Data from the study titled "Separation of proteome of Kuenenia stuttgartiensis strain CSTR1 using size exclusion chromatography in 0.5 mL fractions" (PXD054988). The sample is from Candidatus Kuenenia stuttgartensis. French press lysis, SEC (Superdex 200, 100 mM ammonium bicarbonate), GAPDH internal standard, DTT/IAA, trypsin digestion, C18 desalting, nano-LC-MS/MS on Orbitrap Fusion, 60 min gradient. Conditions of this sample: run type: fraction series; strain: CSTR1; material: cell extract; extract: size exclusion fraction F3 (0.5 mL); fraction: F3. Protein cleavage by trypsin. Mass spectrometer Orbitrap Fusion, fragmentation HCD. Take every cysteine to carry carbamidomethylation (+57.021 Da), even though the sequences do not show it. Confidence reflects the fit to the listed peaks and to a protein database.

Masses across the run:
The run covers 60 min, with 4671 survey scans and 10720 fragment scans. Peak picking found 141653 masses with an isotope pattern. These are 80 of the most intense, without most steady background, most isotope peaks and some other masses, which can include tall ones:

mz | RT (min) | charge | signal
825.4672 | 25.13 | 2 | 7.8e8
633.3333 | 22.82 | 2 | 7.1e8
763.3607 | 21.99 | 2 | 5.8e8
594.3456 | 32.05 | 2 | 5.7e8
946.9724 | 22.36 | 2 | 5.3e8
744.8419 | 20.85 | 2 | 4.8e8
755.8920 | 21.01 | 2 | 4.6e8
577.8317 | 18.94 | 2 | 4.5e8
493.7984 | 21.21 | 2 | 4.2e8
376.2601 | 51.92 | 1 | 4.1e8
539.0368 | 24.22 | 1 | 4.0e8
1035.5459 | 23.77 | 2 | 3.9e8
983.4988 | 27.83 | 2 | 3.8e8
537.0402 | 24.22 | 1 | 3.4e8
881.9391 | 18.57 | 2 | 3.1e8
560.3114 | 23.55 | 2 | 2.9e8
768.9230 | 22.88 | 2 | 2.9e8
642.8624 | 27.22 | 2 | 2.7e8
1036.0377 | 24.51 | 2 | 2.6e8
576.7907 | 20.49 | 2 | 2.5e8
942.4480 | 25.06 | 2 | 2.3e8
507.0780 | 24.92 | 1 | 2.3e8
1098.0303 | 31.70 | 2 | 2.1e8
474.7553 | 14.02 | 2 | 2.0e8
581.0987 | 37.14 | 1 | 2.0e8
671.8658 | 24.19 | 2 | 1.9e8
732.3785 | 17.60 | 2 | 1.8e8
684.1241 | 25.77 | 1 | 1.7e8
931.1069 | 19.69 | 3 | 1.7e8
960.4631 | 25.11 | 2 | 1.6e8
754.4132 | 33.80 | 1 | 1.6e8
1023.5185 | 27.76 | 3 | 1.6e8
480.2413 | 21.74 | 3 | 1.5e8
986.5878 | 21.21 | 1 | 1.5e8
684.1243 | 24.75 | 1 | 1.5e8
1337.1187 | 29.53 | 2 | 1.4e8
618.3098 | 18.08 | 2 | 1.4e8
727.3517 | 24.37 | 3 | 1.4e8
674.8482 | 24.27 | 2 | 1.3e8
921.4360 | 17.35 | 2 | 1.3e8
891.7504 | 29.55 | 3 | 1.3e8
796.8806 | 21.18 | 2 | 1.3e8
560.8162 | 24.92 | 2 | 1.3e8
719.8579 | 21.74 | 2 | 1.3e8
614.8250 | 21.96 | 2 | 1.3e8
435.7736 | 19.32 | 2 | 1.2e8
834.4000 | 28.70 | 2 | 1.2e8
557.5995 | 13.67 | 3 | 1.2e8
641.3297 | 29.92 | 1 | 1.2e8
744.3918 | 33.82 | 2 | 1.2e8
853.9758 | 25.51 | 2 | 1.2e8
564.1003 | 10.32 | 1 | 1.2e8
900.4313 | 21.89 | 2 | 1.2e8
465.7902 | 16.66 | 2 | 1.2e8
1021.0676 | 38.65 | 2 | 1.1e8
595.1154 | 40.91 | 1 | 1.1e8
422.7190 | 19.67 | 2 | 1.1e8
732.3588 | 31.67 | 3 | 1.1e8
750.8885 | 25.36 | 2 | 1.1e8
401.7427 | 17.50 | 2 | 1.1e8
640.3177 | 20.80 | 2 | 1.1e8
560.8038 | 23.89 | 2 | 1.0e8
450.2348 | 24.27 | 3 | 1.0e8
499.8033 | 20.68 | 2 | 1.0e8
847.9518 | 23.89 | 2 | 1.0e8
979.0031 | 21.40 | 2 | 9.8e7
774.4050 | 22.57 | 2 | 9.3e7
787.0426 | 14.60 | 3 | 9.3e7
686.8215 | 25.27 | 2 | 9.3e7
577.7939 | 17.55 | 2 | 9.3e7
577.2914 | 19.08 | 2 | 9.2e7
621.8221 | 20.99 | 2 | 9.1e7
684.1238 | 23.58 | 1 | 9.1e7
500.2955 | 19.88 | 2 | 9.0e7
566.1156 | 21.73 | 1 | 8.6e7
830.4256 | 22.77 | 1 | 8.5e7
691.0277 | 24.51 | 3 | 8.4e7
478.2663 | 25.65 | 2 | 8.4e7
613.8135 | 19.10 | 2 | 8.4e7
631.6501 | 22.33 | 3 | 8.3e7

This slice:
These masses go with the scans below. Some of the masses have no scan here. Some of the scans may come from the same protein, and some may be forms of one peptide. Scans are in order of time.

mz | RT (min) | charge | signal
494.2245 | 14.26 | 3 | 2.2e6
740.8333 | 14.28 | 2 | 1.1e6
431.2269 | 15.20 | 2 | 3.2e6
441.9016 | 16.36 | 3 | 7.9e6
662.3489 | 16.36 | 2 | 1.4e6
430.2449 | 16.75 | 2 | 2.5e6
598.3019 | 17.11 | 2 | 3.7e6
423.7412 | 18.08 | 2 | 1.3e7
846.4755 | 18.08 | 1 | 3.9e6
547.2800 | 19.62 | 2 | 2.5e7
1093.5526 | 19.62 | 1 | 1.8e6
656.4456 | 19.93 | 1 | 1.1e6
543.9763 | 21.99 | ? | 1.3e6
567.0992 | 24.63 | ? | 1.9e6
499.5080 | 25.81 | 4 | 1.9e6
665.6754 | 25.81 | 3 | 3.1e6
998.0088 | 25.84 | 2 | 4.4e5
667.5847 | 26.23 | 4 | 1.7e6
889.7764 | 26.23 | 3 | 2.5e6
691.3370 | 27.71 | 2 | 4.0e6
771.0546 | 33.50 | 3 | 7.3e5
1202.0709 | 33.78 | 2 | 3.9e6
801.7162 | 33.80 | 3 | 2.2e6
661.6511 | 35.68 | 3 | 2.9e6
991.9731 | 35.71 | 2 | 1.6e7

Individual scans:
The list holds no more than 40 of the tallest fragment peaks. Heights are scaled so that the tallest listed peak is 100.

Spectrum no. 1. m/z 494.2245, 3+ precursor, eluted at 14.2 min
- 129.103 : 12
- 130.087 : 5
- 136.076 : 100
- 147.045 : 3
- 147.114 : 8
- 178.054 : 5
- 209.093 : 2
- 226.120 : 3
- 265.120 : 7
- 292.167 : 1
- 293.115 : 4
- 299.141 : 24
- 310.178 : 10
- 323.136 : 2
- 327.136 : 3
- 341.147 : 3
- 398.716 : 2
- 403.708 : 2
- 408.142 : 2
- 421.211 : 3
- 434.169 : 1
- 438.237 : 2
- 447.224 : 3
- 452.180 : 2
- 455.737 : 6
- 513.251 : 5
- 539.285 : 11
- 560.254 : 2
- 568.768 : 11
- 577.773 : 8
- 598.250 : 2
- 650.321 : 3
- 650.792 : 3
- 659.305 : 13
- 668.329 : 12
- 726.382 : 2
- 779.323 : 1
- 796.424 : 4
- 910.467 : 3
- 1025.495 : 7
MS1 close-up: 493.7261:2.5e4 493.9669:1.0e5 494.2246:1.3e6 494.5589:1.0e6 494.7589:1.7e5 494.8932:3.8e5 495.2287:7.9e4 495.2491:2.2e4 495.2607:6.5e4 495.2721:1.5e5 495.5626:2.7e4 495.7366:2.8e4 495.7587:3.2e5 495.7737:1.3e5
Likeliest peptide: YYEDNKETQYK
Est. probability: 99%
Annotated peaks: y1-H2O (129.103); y1-NH3 (130.087); immonium Y (136.076); y1 (147.114); int YE-CO (265.120); y2-H2O (292.167); int YE (293.115); a2 (299.141); y2 (310.178); b2 (327.136); y6 2+ (398.716); int YED (408.142); y3-NH3 (421.211); y3 (438.237); y7-NH3 2+ (447.224); y7 2+ (455.737); y8 2+ (513.251); y4 (539.285); y9-H2O 2+ (568.768); y9 2+ (577.773); y5-H2O (650.321); y10-NH3 2+ (650.792); y10 2+ (659.305); y5 (668.329); y6 (796.424); y7 (910.467); y8 (1025.495)

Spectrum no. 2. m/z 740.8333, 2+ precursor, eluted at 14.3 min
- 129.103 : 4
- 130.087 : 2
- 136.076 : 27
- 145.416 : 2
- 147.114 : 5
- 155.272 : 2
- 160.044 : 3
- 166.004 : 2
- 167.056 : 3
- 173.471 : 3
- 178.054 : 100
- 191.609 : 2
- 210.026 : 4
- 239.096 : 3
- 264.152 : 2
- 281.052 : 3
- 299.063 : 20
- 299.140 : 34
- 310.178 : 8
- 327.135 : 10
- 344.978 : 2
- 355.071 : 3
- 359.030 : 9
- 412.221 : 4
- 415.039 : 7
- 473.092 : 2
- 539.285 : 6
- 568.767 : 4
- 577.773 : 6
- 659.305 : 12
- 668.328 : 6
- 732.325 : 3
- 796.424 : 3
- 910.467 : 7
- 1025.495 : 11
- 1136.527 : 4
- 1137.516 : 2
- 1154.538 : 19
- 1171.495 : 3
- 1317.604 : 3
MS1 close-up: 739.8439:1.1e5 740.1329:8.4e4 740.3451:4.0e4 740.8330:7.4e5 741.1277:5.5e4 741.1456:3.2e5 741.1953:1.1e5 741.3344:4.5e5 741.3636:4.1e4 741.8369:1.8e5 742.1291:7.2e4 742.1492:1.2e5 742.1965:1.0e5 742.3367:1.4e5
The same neutral mass as scan 1, at another charge and at about the same time. The peaks in common include scan 1's y2, y4, y5, y6, y7, y8, y9 2+ and y10 2+.
Likeliest peptide: YYEDNKETQYK
Est. probability: 99%
Annotated peaks: y1-H2O (129.103); y1-NH3 (130.087); immonium Y (136.076); y1 (147.114); a2 (299.140); y2 (310.178); b2 (327.135); y4 (539.285); y9-H2O 2+ (568.767); y9 2+ (577.773); y10 2+ (659.305); y5 (668.328); prec-NH3 2+ (732.325); y6 (796.424); y7 (910.467); y8 (1025.495); y9-H2O (1136.527); y9-NH3 (1137.516); y9 (1154.538); b9 (1171.495); y10 (1317.604)

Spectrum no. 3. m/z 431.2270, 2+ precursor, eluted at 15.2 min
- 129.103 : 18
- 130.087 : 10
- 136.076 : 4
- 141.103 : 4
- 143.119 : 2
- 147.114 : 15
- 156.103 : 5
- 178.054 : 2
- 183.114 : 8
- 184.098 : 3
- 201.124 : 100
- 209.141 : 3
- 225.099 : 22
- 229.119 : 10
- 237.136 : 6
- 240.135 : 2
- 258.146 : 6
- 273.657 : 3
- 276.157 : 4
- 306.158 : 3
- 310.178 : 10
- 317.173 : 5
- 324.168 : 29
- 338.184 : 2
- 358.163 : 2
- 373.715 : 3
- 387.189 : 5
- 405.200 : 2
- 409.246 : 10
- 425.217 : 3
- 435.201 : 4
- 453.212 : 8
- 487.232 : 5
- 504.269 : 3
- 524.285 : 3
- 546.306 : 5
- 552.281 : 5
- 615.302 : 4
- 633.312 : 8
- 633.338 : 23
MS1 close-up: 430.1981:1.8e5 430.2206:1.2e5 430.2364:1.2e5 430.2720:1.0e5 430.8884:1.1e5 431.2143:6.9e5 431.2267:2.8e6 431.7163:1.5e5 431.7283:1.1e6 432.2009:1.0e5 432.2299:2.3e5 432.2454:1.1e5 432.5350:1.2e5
Likeliest peptide: DLSHVYK
Est. probability: 99%
Annotated peaks: y1-H2O (129.103); y1-NH3 (130.087); immonium Y (136.076); y1 (147.114); a2 (201.124); int HV-CO (209.141); int SH (225.099); b2 (229.119); int HV (237.136); y4 2+ (273.657); int SHV-H2O (306.158); y2 (310.178); y5 2+ (317.173); int SHV (324.168); int LSH (338.184); y6 2+ (373.715); y3 (409.246); a4 (425.217); b4-H2O (435.201); b4 (453.212); int SHVY (487.232); a5 (524.285); y4 (546.306); b5 (552.281); y5 (633.338)

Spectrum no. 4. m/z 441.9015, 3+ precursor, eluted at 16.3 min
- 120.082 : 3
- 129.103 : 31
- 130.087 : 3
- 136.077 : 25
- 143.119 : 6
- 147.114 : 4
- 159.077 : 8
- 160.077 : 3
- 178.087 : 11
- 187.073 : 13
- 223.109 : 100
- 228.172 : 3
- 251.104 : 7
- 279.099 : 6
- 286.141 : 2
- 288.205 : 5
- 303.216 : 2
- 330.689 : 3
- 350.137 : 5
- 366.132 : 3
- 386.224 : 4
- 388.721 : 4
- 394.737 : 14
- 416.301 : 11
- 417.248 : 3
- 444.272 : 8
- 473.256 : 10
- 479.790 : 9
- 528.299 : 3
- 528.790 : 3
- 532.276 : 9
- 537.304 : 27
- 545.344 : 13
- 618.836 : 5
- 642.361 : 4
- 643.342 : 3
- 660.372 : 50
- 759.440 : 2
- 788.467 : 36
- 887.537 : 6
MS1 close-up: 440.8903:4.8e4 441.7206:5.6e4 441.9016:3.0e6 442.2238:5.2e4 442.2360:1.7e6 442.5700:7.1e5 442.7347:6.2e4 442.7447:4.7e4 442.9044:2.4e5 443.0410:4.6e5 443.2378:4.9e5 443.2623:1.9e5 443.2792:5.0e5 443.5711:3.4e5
Likeliest peptide: SYDAVKDEIRK
Est. probability: 99%
Annotated peaks: y1-H2O (129.103); y1-NH3 (130.087); immonium Y (136.077); y1 (147.114); int DA-CO (159.077); int DA (187.073); a2 (223.109); int VK (228.172); b2 (251.104); int YD (279.099); int DAV (286.141); y2 (303.216); y5 2+ (330.689); int YDA (350.137); b3 (366.132); y6-NH3 2+ (386.224); y6 2+ (394.737); y3 (416.301); y7 2+ (444.272); y8 2+ (479.790); y9-H2O 2+ (528.299); y9-NH3 2+ (528.790); y9 2+ (537.304); y4 (545.344); y10 2+ (618.836); y5-H2O (642.361); y5-NH3 (643.342); y5 (660.372); y6 (788.467); y7 (887.537)

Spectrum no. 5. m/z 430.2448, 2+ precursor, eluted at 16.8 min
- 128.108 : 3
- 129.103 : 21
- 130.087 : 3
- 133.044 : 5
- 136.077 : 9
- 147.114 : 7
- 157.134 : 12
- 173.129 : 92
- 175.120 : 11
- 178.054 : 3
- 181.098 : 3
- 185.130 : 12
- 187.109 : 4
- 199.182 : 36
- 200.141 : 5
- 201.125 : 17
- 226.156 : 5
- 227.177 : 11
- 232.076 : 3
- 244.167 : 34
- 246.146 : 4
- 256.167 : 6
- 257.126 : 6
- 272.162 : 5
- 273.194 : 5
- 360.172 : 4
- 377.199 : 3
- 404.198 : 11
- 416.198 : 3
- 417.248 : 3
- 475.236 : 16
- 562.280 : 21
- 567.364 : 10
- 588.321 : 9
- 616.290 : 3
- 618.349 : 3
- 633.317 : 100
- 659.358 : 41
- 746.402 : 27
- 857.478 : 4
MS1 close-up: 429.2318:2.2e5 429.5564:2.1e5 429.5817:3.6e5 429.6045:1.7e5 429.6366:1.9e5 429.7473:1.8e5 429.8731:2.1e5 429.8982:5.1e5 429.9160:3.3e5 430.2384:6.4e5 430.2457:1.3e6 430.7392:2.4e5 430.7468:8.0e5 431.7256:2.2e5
Likeliest peptide: ILAGQMAR
Est. probability: 98%
Annotated peaks: y1 (175.120); a2 (199.182); b2 (227.177); int AGQ (257.126); y3-NH3 (360.172); y3 (377.199); y5 (562.280); y6-NH3 (616.290); y6 (633.317); y7 (746.402)
Apparently also in the isolation window: SIAIACPK (2+, m/z 430.24): y1 (147.114); b2 (201.125); y2 (244.167); b3 (272.162); y3 (404.198); y4 (475.236); y5 (588.321); y6 (659.358)

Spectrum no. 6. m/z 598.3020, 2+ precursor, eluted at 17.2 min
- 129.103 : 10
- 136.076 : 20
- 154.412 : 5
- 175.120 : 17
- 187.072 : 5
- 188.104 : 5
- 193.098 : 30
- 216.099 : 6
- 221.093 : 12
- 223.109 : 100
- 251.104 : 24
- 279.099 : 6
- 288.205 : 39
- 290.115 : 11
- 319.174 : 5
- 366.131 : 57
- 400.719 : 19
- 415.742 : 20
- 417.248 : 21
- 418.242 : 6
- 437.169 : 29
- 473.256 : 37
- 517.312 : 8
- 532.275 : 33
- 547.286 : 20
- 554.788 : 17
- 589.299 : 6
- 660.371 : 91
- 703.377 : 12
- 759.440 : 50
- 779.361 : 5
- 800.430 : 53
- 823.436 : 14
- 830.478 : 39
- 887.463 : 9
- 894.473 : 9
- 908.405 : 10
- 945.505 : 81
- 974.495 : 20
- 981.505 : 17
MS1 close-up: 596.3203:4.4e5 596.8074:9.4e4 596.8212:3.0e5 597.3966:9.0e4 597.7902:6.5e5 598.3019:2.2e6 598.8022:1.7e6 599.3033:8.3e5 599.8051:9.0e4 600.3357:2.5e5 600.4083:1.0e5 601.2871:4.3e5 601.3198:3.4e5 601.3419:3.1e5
Compared with scan 4, this peptide measures about 128.09 Da lighter. Shared peaks include scan 4's b2 and b3. Moved by the same mass: scan 4's y2 to 175.120 (y1 here), y3 to 288.205 (y2 here), y4 to 417.248 (y3 here), y5 to 532.275 (y4 here), y6 to 660.371 (y5 here).
Likeliest peptide: SYDAVKDEIR
Est. probability: 99%
Annotated peaks: immonium Y (136.076); y1 (175.120); int DA (187.072); a2 (223.109); b2 (251.104); int YD (279.099); y2 (288.205); b3 (366.131); y7 2+ (415.742); y3 (417.248); b4 (437.169); y8 2+ (473.256); y4 (532.275); y9 2+ (554.788); prec-H2O 2+ (589.299); y5 (660.371); y6 (759.440); b7 (779.361); y7 (830.478); b8 (908.405); y8 (945.505)

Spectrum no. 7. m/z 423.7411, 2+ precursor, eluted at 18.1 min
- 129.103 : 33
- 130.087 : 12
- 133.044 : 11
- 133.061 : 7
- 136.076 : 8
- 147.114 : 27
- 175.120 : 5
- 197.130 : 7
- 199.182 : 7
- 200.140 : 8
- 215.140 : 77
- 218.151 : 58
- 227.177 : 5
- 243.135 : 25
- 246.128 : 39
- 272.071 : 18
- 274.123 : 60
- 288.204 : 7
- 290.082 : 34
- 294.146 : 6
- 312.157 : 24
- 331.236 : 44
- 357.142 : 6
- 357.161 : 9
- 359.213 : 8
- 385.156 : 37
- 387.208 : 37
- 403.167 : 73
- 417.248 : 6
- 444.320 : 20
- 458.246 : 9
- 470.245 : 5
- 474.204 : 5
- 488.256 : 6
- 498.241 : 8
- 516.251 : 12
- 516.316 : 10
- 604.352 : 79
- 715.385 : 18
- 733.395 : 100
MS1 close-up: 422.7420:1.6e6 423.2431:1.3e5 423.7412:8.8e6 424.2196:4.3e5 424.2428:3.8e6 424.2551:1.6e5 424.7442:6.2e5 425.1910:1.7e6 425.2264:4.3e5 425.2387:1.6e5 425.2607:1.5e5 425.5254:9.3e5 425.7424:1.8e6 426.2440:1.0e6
Likeliest peptide: IECLIAK
Est. probability: 99%
Annotated peaks: y1-H2O (129.103); y1-NH3 (130.087); immonium C(cam) (133.044); y1 (147.114); int LI-CO (199.182); y2-H2O (200.140); a2 (215.140); y2 (218.151); int LI (227.177); b2 (243.135); int CL-CO (246.128); int EC-H2O (272.071); int CL (274.123); int EC (290.082); y3 (331.236); b3-H2O (385.156); int CLI (387.208); b3 (403.167); y4 (444.320); int CLIA (458.246); a4 (488.256); b4-H2O (498.241); b4 (516.251); y5 (604.352); y6-H2O (715.385); y6 (733.395)

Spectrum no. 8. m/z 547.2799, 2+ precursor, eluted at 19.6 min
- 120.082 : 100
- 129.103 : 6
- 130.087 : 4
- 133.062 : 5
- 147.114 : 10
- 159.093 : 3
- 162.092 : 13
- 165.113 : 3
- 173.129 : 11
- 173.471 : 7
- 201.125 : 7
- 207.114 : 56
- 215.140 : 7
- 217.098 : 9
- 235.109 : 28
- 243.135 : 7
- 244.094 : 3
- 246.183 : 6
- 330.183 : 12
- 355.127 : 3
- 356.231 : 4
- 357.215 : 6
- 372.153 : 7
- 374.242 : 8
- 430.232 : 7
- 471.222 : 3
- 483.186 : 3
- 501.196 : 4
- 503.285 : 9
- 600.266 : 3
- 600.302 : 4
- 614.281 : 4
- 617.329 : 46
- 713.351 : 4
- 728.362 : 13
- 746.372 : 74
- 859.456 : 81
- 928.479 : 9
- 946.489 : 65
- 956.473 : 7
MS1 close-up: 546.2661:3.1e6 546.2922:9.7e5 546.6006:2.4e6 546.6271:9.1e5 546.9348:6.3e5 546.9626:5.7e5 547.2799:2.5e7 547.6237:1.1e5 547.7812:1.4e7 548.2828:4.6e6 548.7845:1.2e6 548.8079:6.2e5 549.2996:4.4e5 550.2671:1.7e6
Likeliest peptide: FSLENEQVK
Est. probability: 99%
Annotated peaks: immonium F (120.082); y1-H2O (129.103); y1-NH3 (130.087); y1 (147.114); int SL-CO (173.129); int SL (201.125); a2 (207.114); int LE-CO (215.140); b2-H2O (217.098); b2 (235.109); int LE (243.135); int EN (244.094); y2 (246.183); b3-H2O (330.183); y3-H2O (356.231); y3-NH3 (357.215); int NEQ (372.153); y3 (374.242); y7 2+ (430.232); int NEQV (471.222); int ENEQ (501.196); y4 (503.285); y5-NH3 (600.302); y5 (617.329); y6-H2O (728.362); y6 (746.372); y7 (859.456); y8-H2O (928.479); y8 (946.489)

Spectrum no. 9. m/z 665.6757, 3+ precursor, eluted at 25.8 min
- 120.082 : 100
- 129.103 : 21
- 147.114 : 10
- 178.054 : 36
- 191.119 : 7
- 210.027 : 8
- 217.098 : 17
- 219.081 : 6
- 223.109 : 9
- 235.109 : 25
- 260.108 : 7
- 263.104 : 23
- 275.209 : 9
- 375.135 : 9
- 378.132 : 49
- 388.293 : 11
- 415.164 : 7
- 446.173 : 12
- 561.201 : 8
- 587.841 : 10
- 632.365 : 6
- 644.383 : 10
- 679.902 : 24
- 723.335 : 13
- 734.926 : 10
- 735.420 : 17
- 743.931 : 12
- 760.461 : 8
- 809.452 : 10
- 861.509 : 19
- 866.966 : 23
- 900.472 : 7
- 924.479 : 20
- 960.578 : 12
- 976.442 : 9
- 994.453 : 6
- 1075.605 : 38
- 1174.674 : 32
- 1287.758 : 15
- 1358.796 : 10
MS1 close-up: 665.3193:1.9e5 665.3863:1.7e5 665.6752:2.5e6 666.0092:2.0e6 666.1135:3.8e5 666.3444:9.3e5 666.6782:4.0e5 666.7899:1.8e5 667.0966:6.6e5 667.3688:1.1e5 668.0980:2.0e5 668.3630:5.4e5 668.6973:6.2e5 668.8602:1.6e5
Likeliest peptide: FDDMQALVDVTKEDIKK
Est. probability: 99%
Annotated peaks: immonium F (120.082); y1-H2O (129.103); y1 (147.114); a2 (235.109); int MQ (260.108); b2 (263.104); y2 (275.209); int DMQ (375.135); b3 (378.132); y3 (388.293); int DMQA (446.173); y10 2+ (587.841); y5 (632.365); y11 2+ (644.383); y12 2+ (679.902); y13-H2O 2+ (734.926); y13-NH3 2+ (735.420); y13 2+ (743.931); y6 (760.461); y14 2+ (809.452); y7 (861.509); y15 2+ (866.966); y16 2+ (924.479); y8 (960.578); y9 (1075.605); y10 (1174.674); y11 (1287.758); y12 (1358.796)

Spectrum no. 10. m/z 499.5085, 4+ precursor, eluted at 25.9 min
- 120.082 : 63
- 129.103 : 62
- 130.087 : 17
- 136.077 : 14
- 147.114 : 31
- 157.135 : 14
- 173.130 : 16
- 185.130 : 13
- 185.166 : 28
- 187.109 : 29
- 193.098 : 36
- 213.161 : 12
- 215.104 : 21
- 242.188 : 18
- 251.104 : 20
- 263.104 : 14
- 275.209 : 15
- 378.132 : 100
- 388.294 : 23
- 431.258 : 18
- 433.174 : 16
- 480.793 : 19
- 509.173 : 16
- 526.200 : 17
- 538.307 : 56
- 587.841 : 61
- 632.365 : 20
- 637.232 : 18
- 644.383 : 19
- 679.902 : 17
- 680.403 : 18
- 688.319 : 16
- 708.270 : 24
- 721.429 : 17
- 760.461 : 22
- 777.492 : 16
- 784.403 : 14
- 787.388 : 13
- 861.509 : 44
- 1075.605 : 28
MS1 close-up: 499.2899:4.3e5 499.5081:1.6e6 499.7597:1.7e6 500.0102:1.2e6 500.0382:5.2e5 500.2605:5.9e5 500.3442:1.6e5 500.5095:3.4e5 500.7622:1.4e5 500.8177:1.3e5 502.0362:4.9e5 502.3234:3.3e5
Same neutral mass as scan 9, at another charge and at about the same time. Shared peaks include that scan's y3, y5, y6, y7, y9, y10 2+, y11 2+ and y12 2+.
Likeliest peptide: FDDMQALVDVTKEDIKK
Est. probability: 99%
Annotated peaks: immonium F (120.082); y1-H2O (129.103); y1-NH3 (130.087); y1 (147.114); int AL-CO (157.135); int AL (185.130); int LV-CO (185.166); int VD-CO (187.109); int LV (213.161); int VD (215.104); int IK (242.188); b2 (263.104); y2 (275.209); b3 (378.132); y3 (388.294); y7 2+ (431.258); y8 2+ (480.793); b4 (509.173); y9 2+ (538.307); y10 2+ (587.841); y5 (632.365); b5 (637.232); y11 2+ (644.383); y12 2+ (679.902); y12 2+ 13C (680.403); b6 (708.270); y6 (760.461); y7 (861.509); y9 (1075.605)

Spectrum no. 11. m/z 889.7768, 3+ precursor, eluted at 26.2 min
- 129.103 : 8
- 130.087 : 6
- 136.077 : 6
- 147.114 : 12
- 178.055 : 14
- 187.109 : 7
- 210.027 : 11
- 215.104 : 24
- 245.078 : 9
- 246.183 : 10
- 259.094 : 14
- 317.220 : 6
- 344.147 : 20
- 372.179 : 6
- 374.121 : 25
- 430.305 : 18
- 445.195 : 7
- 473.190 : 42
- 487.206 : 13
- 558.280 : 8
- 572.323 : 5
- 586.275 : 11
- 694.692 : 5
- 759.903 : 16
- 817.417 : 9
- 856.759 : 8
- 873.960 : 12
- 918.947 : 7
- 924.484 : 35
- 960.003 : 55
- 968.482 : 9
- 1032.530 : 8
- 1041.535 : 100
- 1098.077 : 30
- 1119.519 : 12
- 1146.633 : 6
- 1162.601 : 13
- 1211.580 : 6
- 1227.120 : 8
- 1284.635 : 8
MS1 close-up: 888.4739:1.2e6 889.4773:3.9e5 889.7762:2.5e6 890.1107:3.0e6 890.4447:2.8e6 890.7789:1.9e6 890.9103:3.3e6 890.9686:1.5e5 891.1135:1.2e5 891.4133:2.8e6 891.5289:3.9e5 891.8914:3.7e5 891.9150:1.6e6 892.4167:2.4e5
Likeliest peptide: VDEEIYATIDKEDRPNFSDLAVK
Est. probability: 99%
Annotated peaks: y1-H2O (129.103); y1-NH3 (130.087); immonium Y (136.077); y1 (147.114); a2 (187.109); b2 (215.104); int DE (245.078); y2 (246.183); int EE (259.094); y3 (317.220); b3 (344.147); int EEI (372.179); int DEE (374.121); y4 (430.305); a4 (445.195); b4 (473.190); int DEEI (487.206); a5 (558.280); b5 (586.275); y13 2+ (759.903); y14 2+ (817.417); y22 3+ (856.759); y15 2+ (873.960); y16 2+ (924.484); y17 2+ (960.003); y18-H2O 2+ (1032.530); y18 2+ (1041.535); y19 2+ (1098.077); b19 2+ (1119.519); y10 (1146.633); y20 2+ (1162.601); b21 2+ (1211.580); y21 2+ (1227.120); y22 2+ (1284.635)

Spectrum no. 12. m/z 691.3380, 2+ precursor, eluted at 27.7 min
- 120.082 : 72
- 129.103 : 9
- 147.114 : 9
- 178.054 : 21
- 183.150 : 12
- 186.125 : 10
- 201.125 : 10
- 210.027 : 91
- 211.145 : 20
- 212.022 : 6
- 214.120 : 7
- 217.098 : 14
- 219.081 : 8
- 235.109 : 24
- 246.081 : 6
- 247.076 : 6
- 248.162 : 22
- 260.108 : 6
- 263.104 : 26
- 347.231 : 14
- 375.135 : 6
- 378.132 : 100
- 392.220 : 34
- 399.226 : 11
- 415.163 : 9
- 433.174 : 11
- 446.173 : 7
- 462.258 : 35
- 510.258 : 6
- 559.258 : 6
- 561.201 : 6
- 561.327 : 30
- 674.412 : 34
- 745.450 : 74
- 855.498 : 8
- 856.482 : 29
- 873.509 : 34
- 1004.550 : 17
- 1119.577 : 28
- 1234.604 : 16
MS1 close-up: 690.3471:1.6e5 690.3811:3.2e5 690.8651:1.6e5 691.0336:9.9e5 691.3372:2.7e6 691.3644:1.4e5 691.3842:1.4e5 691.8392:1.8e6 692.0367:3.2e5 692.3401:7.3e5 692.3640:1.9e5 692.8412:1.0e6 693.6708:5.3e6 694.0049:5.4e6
Compared with scan 10, the neutral mass is about 613.34 Da lighter. Shared peaks include scan 10's b2, b3 and y1. Shifted by that mass: that scan's y7 to 248.162 (y2 here), y9 to 462.258 (y4 here).
Likeliest peptide: FDDMQALVDVTK
Est. probability: 99%
Annotated peaks: immonium F (120.082); y1-H2O (129.103); y1 (147.114); int VT (201.125); int DM-CO (219.081); a2 (235.109); int DM (247.076); y2 (248.162); int MQ (260.108); b2 (263.104); y3 (347.231); int DMQ (375.135); b3 (378.132); int ALVD (399.226); int DMQA (446.173); y4 (462.258); y5 (561.327); y6 (674.412); y7 (745.450); y8-H2O (855.498); y8-NH3 (856.482); y8 (873.509); y9 (1004.550); y10 (1119.577); y11 (1234.604)

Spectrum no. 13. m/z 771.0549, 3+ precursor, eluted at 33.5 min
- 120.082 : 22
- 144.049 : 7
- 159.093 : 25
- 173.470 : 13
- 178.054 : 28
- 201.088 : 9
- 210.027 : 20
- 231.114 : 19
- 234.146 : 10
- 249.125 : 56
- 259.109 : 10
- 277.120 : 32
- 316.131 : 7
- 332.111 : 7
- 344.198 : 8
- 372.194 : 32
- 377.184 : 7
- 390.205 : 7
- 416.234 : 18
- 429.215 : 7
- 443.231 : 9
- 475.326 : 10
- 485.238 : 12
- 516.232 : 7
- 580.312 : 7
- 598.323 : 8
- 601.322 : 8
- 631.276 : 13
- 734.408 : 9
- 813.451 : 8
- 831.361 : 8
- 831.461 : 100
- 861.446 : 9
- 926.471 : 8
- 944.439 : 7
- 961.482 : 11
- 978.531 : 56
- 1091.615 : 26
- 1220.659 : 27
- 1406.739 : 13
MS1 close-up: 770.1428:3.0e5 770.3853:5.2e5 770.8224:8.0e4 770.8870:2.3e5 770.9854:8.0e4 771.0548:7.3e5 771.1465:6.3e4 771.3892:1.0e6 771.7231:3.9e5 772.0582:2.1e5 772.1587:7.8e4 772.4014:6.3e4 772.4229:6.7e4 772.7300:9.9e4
Likeliest peptide: EFLAESDLWEIFPGSDKISK
Est. probability: 99%
Annotated peaks: immonium F (120.082); immonium W (159.093); int AE (201.088); y2 (234.146); a2 (249.125); b2-H2O (259.109); b2 (277.120); int WE (316.131); int ESD (332.111); b3-H2O (372.194); b3 (390.205); y8 2+ (416.234); int LWE (429.215); b4-H2O (443.231); y4 (475.326); int PGSDK (485.238); int PGSDKI (598.323); y7 (734.408); y8-H2O (813.451); y8 (831.461); y15 2+ (861.446); y17 2+ (961.482); y9 (978.531); y10 (1091.615); y11 (1220.659); y12 (1406.739)

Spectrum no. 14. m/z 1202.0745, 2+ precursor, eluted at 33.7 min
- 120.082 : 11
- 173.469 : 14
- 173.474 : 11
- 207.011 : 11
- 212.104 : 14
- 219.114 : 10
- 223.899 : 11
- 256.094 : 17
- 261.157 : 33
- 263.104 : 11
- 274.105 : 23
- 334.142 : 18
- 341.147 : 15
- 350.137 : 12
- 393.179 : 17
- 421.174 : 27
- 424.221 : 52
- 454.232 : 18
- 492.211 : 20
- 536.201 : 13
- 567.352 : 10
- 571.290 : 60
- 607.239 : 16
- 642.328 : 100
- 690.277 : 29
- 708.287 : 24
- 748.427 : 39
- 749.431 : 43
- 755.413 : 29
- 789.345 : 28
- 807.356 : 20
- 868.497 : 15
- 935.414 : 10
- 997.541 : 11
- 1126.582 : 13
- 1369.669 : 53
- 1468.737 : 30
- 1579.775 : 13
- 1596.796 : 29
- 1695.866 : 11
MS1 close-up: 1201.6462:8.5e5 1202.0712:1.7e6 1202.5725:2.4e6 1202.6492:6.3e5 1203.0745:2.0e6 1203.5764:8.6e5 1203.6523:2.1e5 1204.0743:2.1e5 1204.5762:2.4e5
Likeliest peptide: ASDFADTVQVNEEELIAFYNK
Est. probability: 99%
Annotated peaks: immonium F (120.082); int FA (219.114); b3-H2O (256.094); y2 (261.157); int DF (263.104); b3 (274.105); int DFA (334.142); int SDF (350.137); a4 (393.179); b4 (421.174); y3 (424.221); b5 (492.211); y4 (571.290); b6 (607.239); y5 (642.328); b7-H2O (690.277); b7 (708.287); y6 (755.413); b8-H2O (789.345); b8 (807.356); y7 (868.497); b9 (935.414); y8 (997.541); y9 (1126.582); y11 (1369.669); y12 (1468.737); y13-NH3 (1579.775); y13 (1596.796); y14 (1695.866)

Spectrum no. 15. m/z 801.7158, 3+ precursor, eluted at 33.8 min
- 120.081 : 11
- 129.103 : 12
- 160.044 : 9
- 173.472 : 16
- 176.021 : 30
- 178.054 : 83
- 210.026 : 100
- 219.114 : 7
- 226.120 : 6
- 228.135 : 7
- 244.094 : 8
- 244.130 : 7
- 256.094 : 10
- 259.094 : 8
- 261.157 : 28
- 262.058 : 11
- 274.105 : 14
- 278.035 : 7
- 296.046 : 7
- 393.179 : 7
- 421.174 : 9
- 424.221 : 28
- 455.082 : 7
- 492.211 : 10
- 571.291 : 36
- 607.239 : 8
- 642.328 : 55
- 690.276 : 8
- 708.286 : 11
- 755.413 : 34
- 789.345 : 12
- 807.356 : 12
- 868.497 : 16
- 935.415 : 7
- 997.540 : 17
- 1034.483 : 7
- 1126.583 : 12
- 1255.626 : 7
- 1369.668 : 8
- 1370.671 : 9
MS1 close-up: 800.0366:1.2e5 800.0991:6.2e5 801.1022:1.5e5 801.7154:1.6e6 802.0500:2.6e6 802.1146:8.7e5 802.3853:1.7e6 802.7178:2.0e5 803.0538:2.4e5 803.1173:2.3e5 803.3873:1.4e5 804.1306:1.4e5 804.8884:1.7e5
The same neutral mass as scan 14, at another charge and at about the same time. Shared peaks include scan 14's y3, y4, y5, y6, y7, y8, y9 and y11.
Likeliest peptide: ASDFADTVQVNEEELIAFYNK
Est. probability: 99%
Annotated peaks: immonium F (120.081); y1-H2O (129.103); int FA (219.114); int VQ (228.135); int NE (244.094); y2-NH3 (244.130); b3-H2O (256.094); int EE (259.094); y2 (261.157); b3 (274.105); a4 (393.179); b4 (421.174); y3 (424.221); b5 (492.211); y4 (571.291); b6 (607.239); y5 (642.328); b7-H2O (690.276); b7 (708.286); y6 (755.413); b8-H2O (789.345); b8 (807.356); y7 (868.497); b9 (935.415); y8 (997.540); b10 (1034.483); y9 (1126.583); y10 (1255.626); y11 (1369.668); y11 13C (1370.671)

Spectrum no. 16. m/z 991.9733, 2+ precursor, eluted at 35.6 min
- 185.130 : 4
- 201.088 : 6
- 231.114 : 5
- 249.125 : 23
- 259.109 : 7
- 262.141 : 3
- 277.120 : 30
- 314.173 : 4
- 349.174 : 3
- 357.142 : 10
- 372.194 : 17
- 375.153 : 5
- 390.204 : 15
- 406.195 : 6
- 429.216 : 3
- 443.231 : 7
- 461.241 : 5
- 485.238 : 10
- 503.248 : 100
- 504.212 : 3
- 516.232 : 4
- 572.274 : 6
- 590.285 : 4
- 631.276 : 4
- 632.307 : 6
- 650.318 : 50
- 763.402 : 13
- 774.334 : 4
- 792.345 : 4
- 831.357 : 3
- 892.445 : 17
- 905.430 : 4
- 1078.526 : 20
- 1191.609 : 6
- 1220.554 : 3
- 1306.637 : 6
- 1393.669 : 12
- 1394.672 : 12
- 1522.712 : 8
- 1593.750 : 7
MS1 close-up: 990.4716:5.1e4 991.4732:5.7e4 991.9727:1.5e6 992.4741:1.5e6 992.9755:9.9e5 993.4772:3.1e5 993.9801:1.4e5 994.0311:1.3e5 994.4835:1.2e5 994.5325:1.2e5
Relative to scan 13, this peptide measures about 328.21 Da lighter. Recurring here: that scan's b2 and b3. Shifted by that mass: that scan's y7 to 406.195 (y4 here), y8 to 503.248 (y5 here), y9 to 650.318 (y6 here), y10 to 763.402 (y7 here), y11 to 892.445 (y8 here).
Likeliest peptide: EFLAESDLWEIFPGSDK
Est. probability: 99%
Annotated peaks: int LA (185.130); int AE (201.088); a2 (249.125); b2-H2O (259.109); y2 (262.141); b2 (277.120); int LAE (314.173); y3 (349.174); int PGSD (357.142); b3-H2O (372.194); b3 (390.204); y4 (406.195); int LWE (429.216); b4-H2O (443.231); b4 (461.241); y5-H2O (485.238); y5 (503.248); b5-H2O (572.274); b5 (590.285); y6-H2O (632.307); y6 (650.318); y7 (763.402); b7-H2O (774.334); b7 (792.345); y8 (892.445); b8 (905.430); y9 (1078.526); y10 (1191.609); b10 (1220.554); y11 (1306.637); y12 (1393.669); y12 13C (1394.672); y13 (1522.712); y14 (1593.750)

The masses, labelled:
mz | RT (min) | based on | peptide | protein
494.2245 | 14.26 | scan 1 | YYEDNKETQYK | ppiD
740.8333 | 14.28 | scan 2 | YYEDNKETQYK | ppiD
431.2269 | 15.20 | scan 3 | DLSHVYK | ppiD
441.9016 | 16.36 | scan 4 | SYDAVKDEIRK | ppiD
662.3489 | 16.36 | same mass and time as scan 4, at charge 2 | SYDAVKDEIRK | ppiD
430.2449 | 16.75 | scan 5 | ILAGQMAR | ppiD
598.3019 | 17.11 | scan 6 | SYDAVKDEIR | ppiD
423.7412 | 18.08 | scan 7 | IECLIAK | ppiD
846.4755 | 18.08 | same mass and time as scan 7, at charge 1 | IECLIAK | ppiD
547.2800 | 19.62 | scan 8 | FSLENEQVK | ppiD
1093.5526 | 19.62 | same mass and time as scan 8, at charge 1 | FSLENEQVK | ppiD
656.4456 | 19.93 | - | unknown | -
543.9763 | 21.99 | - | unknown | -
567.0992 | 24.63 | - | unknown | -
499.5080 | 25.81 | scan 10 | FDDMQALVDVTKEDIKK | ppiD
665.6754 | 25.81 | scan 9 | FDDMQALVDVTKEDIKK | ppiD
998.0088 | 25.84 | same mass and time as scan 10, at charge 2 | FDDMQALVDVTKEDIKK | ppiD
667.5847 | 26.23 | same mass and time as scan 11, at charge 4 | VDEEIYATIDKEDRPNFSDLAVK | ppiD
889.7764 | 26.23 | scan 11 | VDEEIYATIDKEDRPNFSDLAVK | ppiD
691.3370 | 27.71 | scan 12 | FDDMQALVDVTK | ppiD
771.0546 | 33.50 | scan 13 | EFLAESDLWEIFPGSDKISK | ppiD
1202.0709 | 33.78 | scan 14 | ASDFADTVQVNEEELIAFYNK | ppiD
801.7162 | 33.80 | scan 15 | ASDFADTVQVNEEELIAFYNK | ppiD
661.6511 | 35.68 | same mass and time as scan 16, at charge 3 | EFLAESDLWEIFPGSDK | ppiD
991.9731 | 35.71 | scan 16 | EFLAESDLWEIFPGSDK | ppiD

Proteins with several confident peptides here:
- Scans 1, 2, 3, 4, 5, 6, 7, 8, 9, 10, 11, 12, 13, 14, 15 and 16: 13 peptides of Peptidyl-prolyl cis-trans isomerase ppiD (ppiD, Q1Q206, Kuenenia stuttgartiensis). These scans cover residues 168-176, 184-204, 227-261, 291-316, 326-348 and 364-383 of its 582 residues.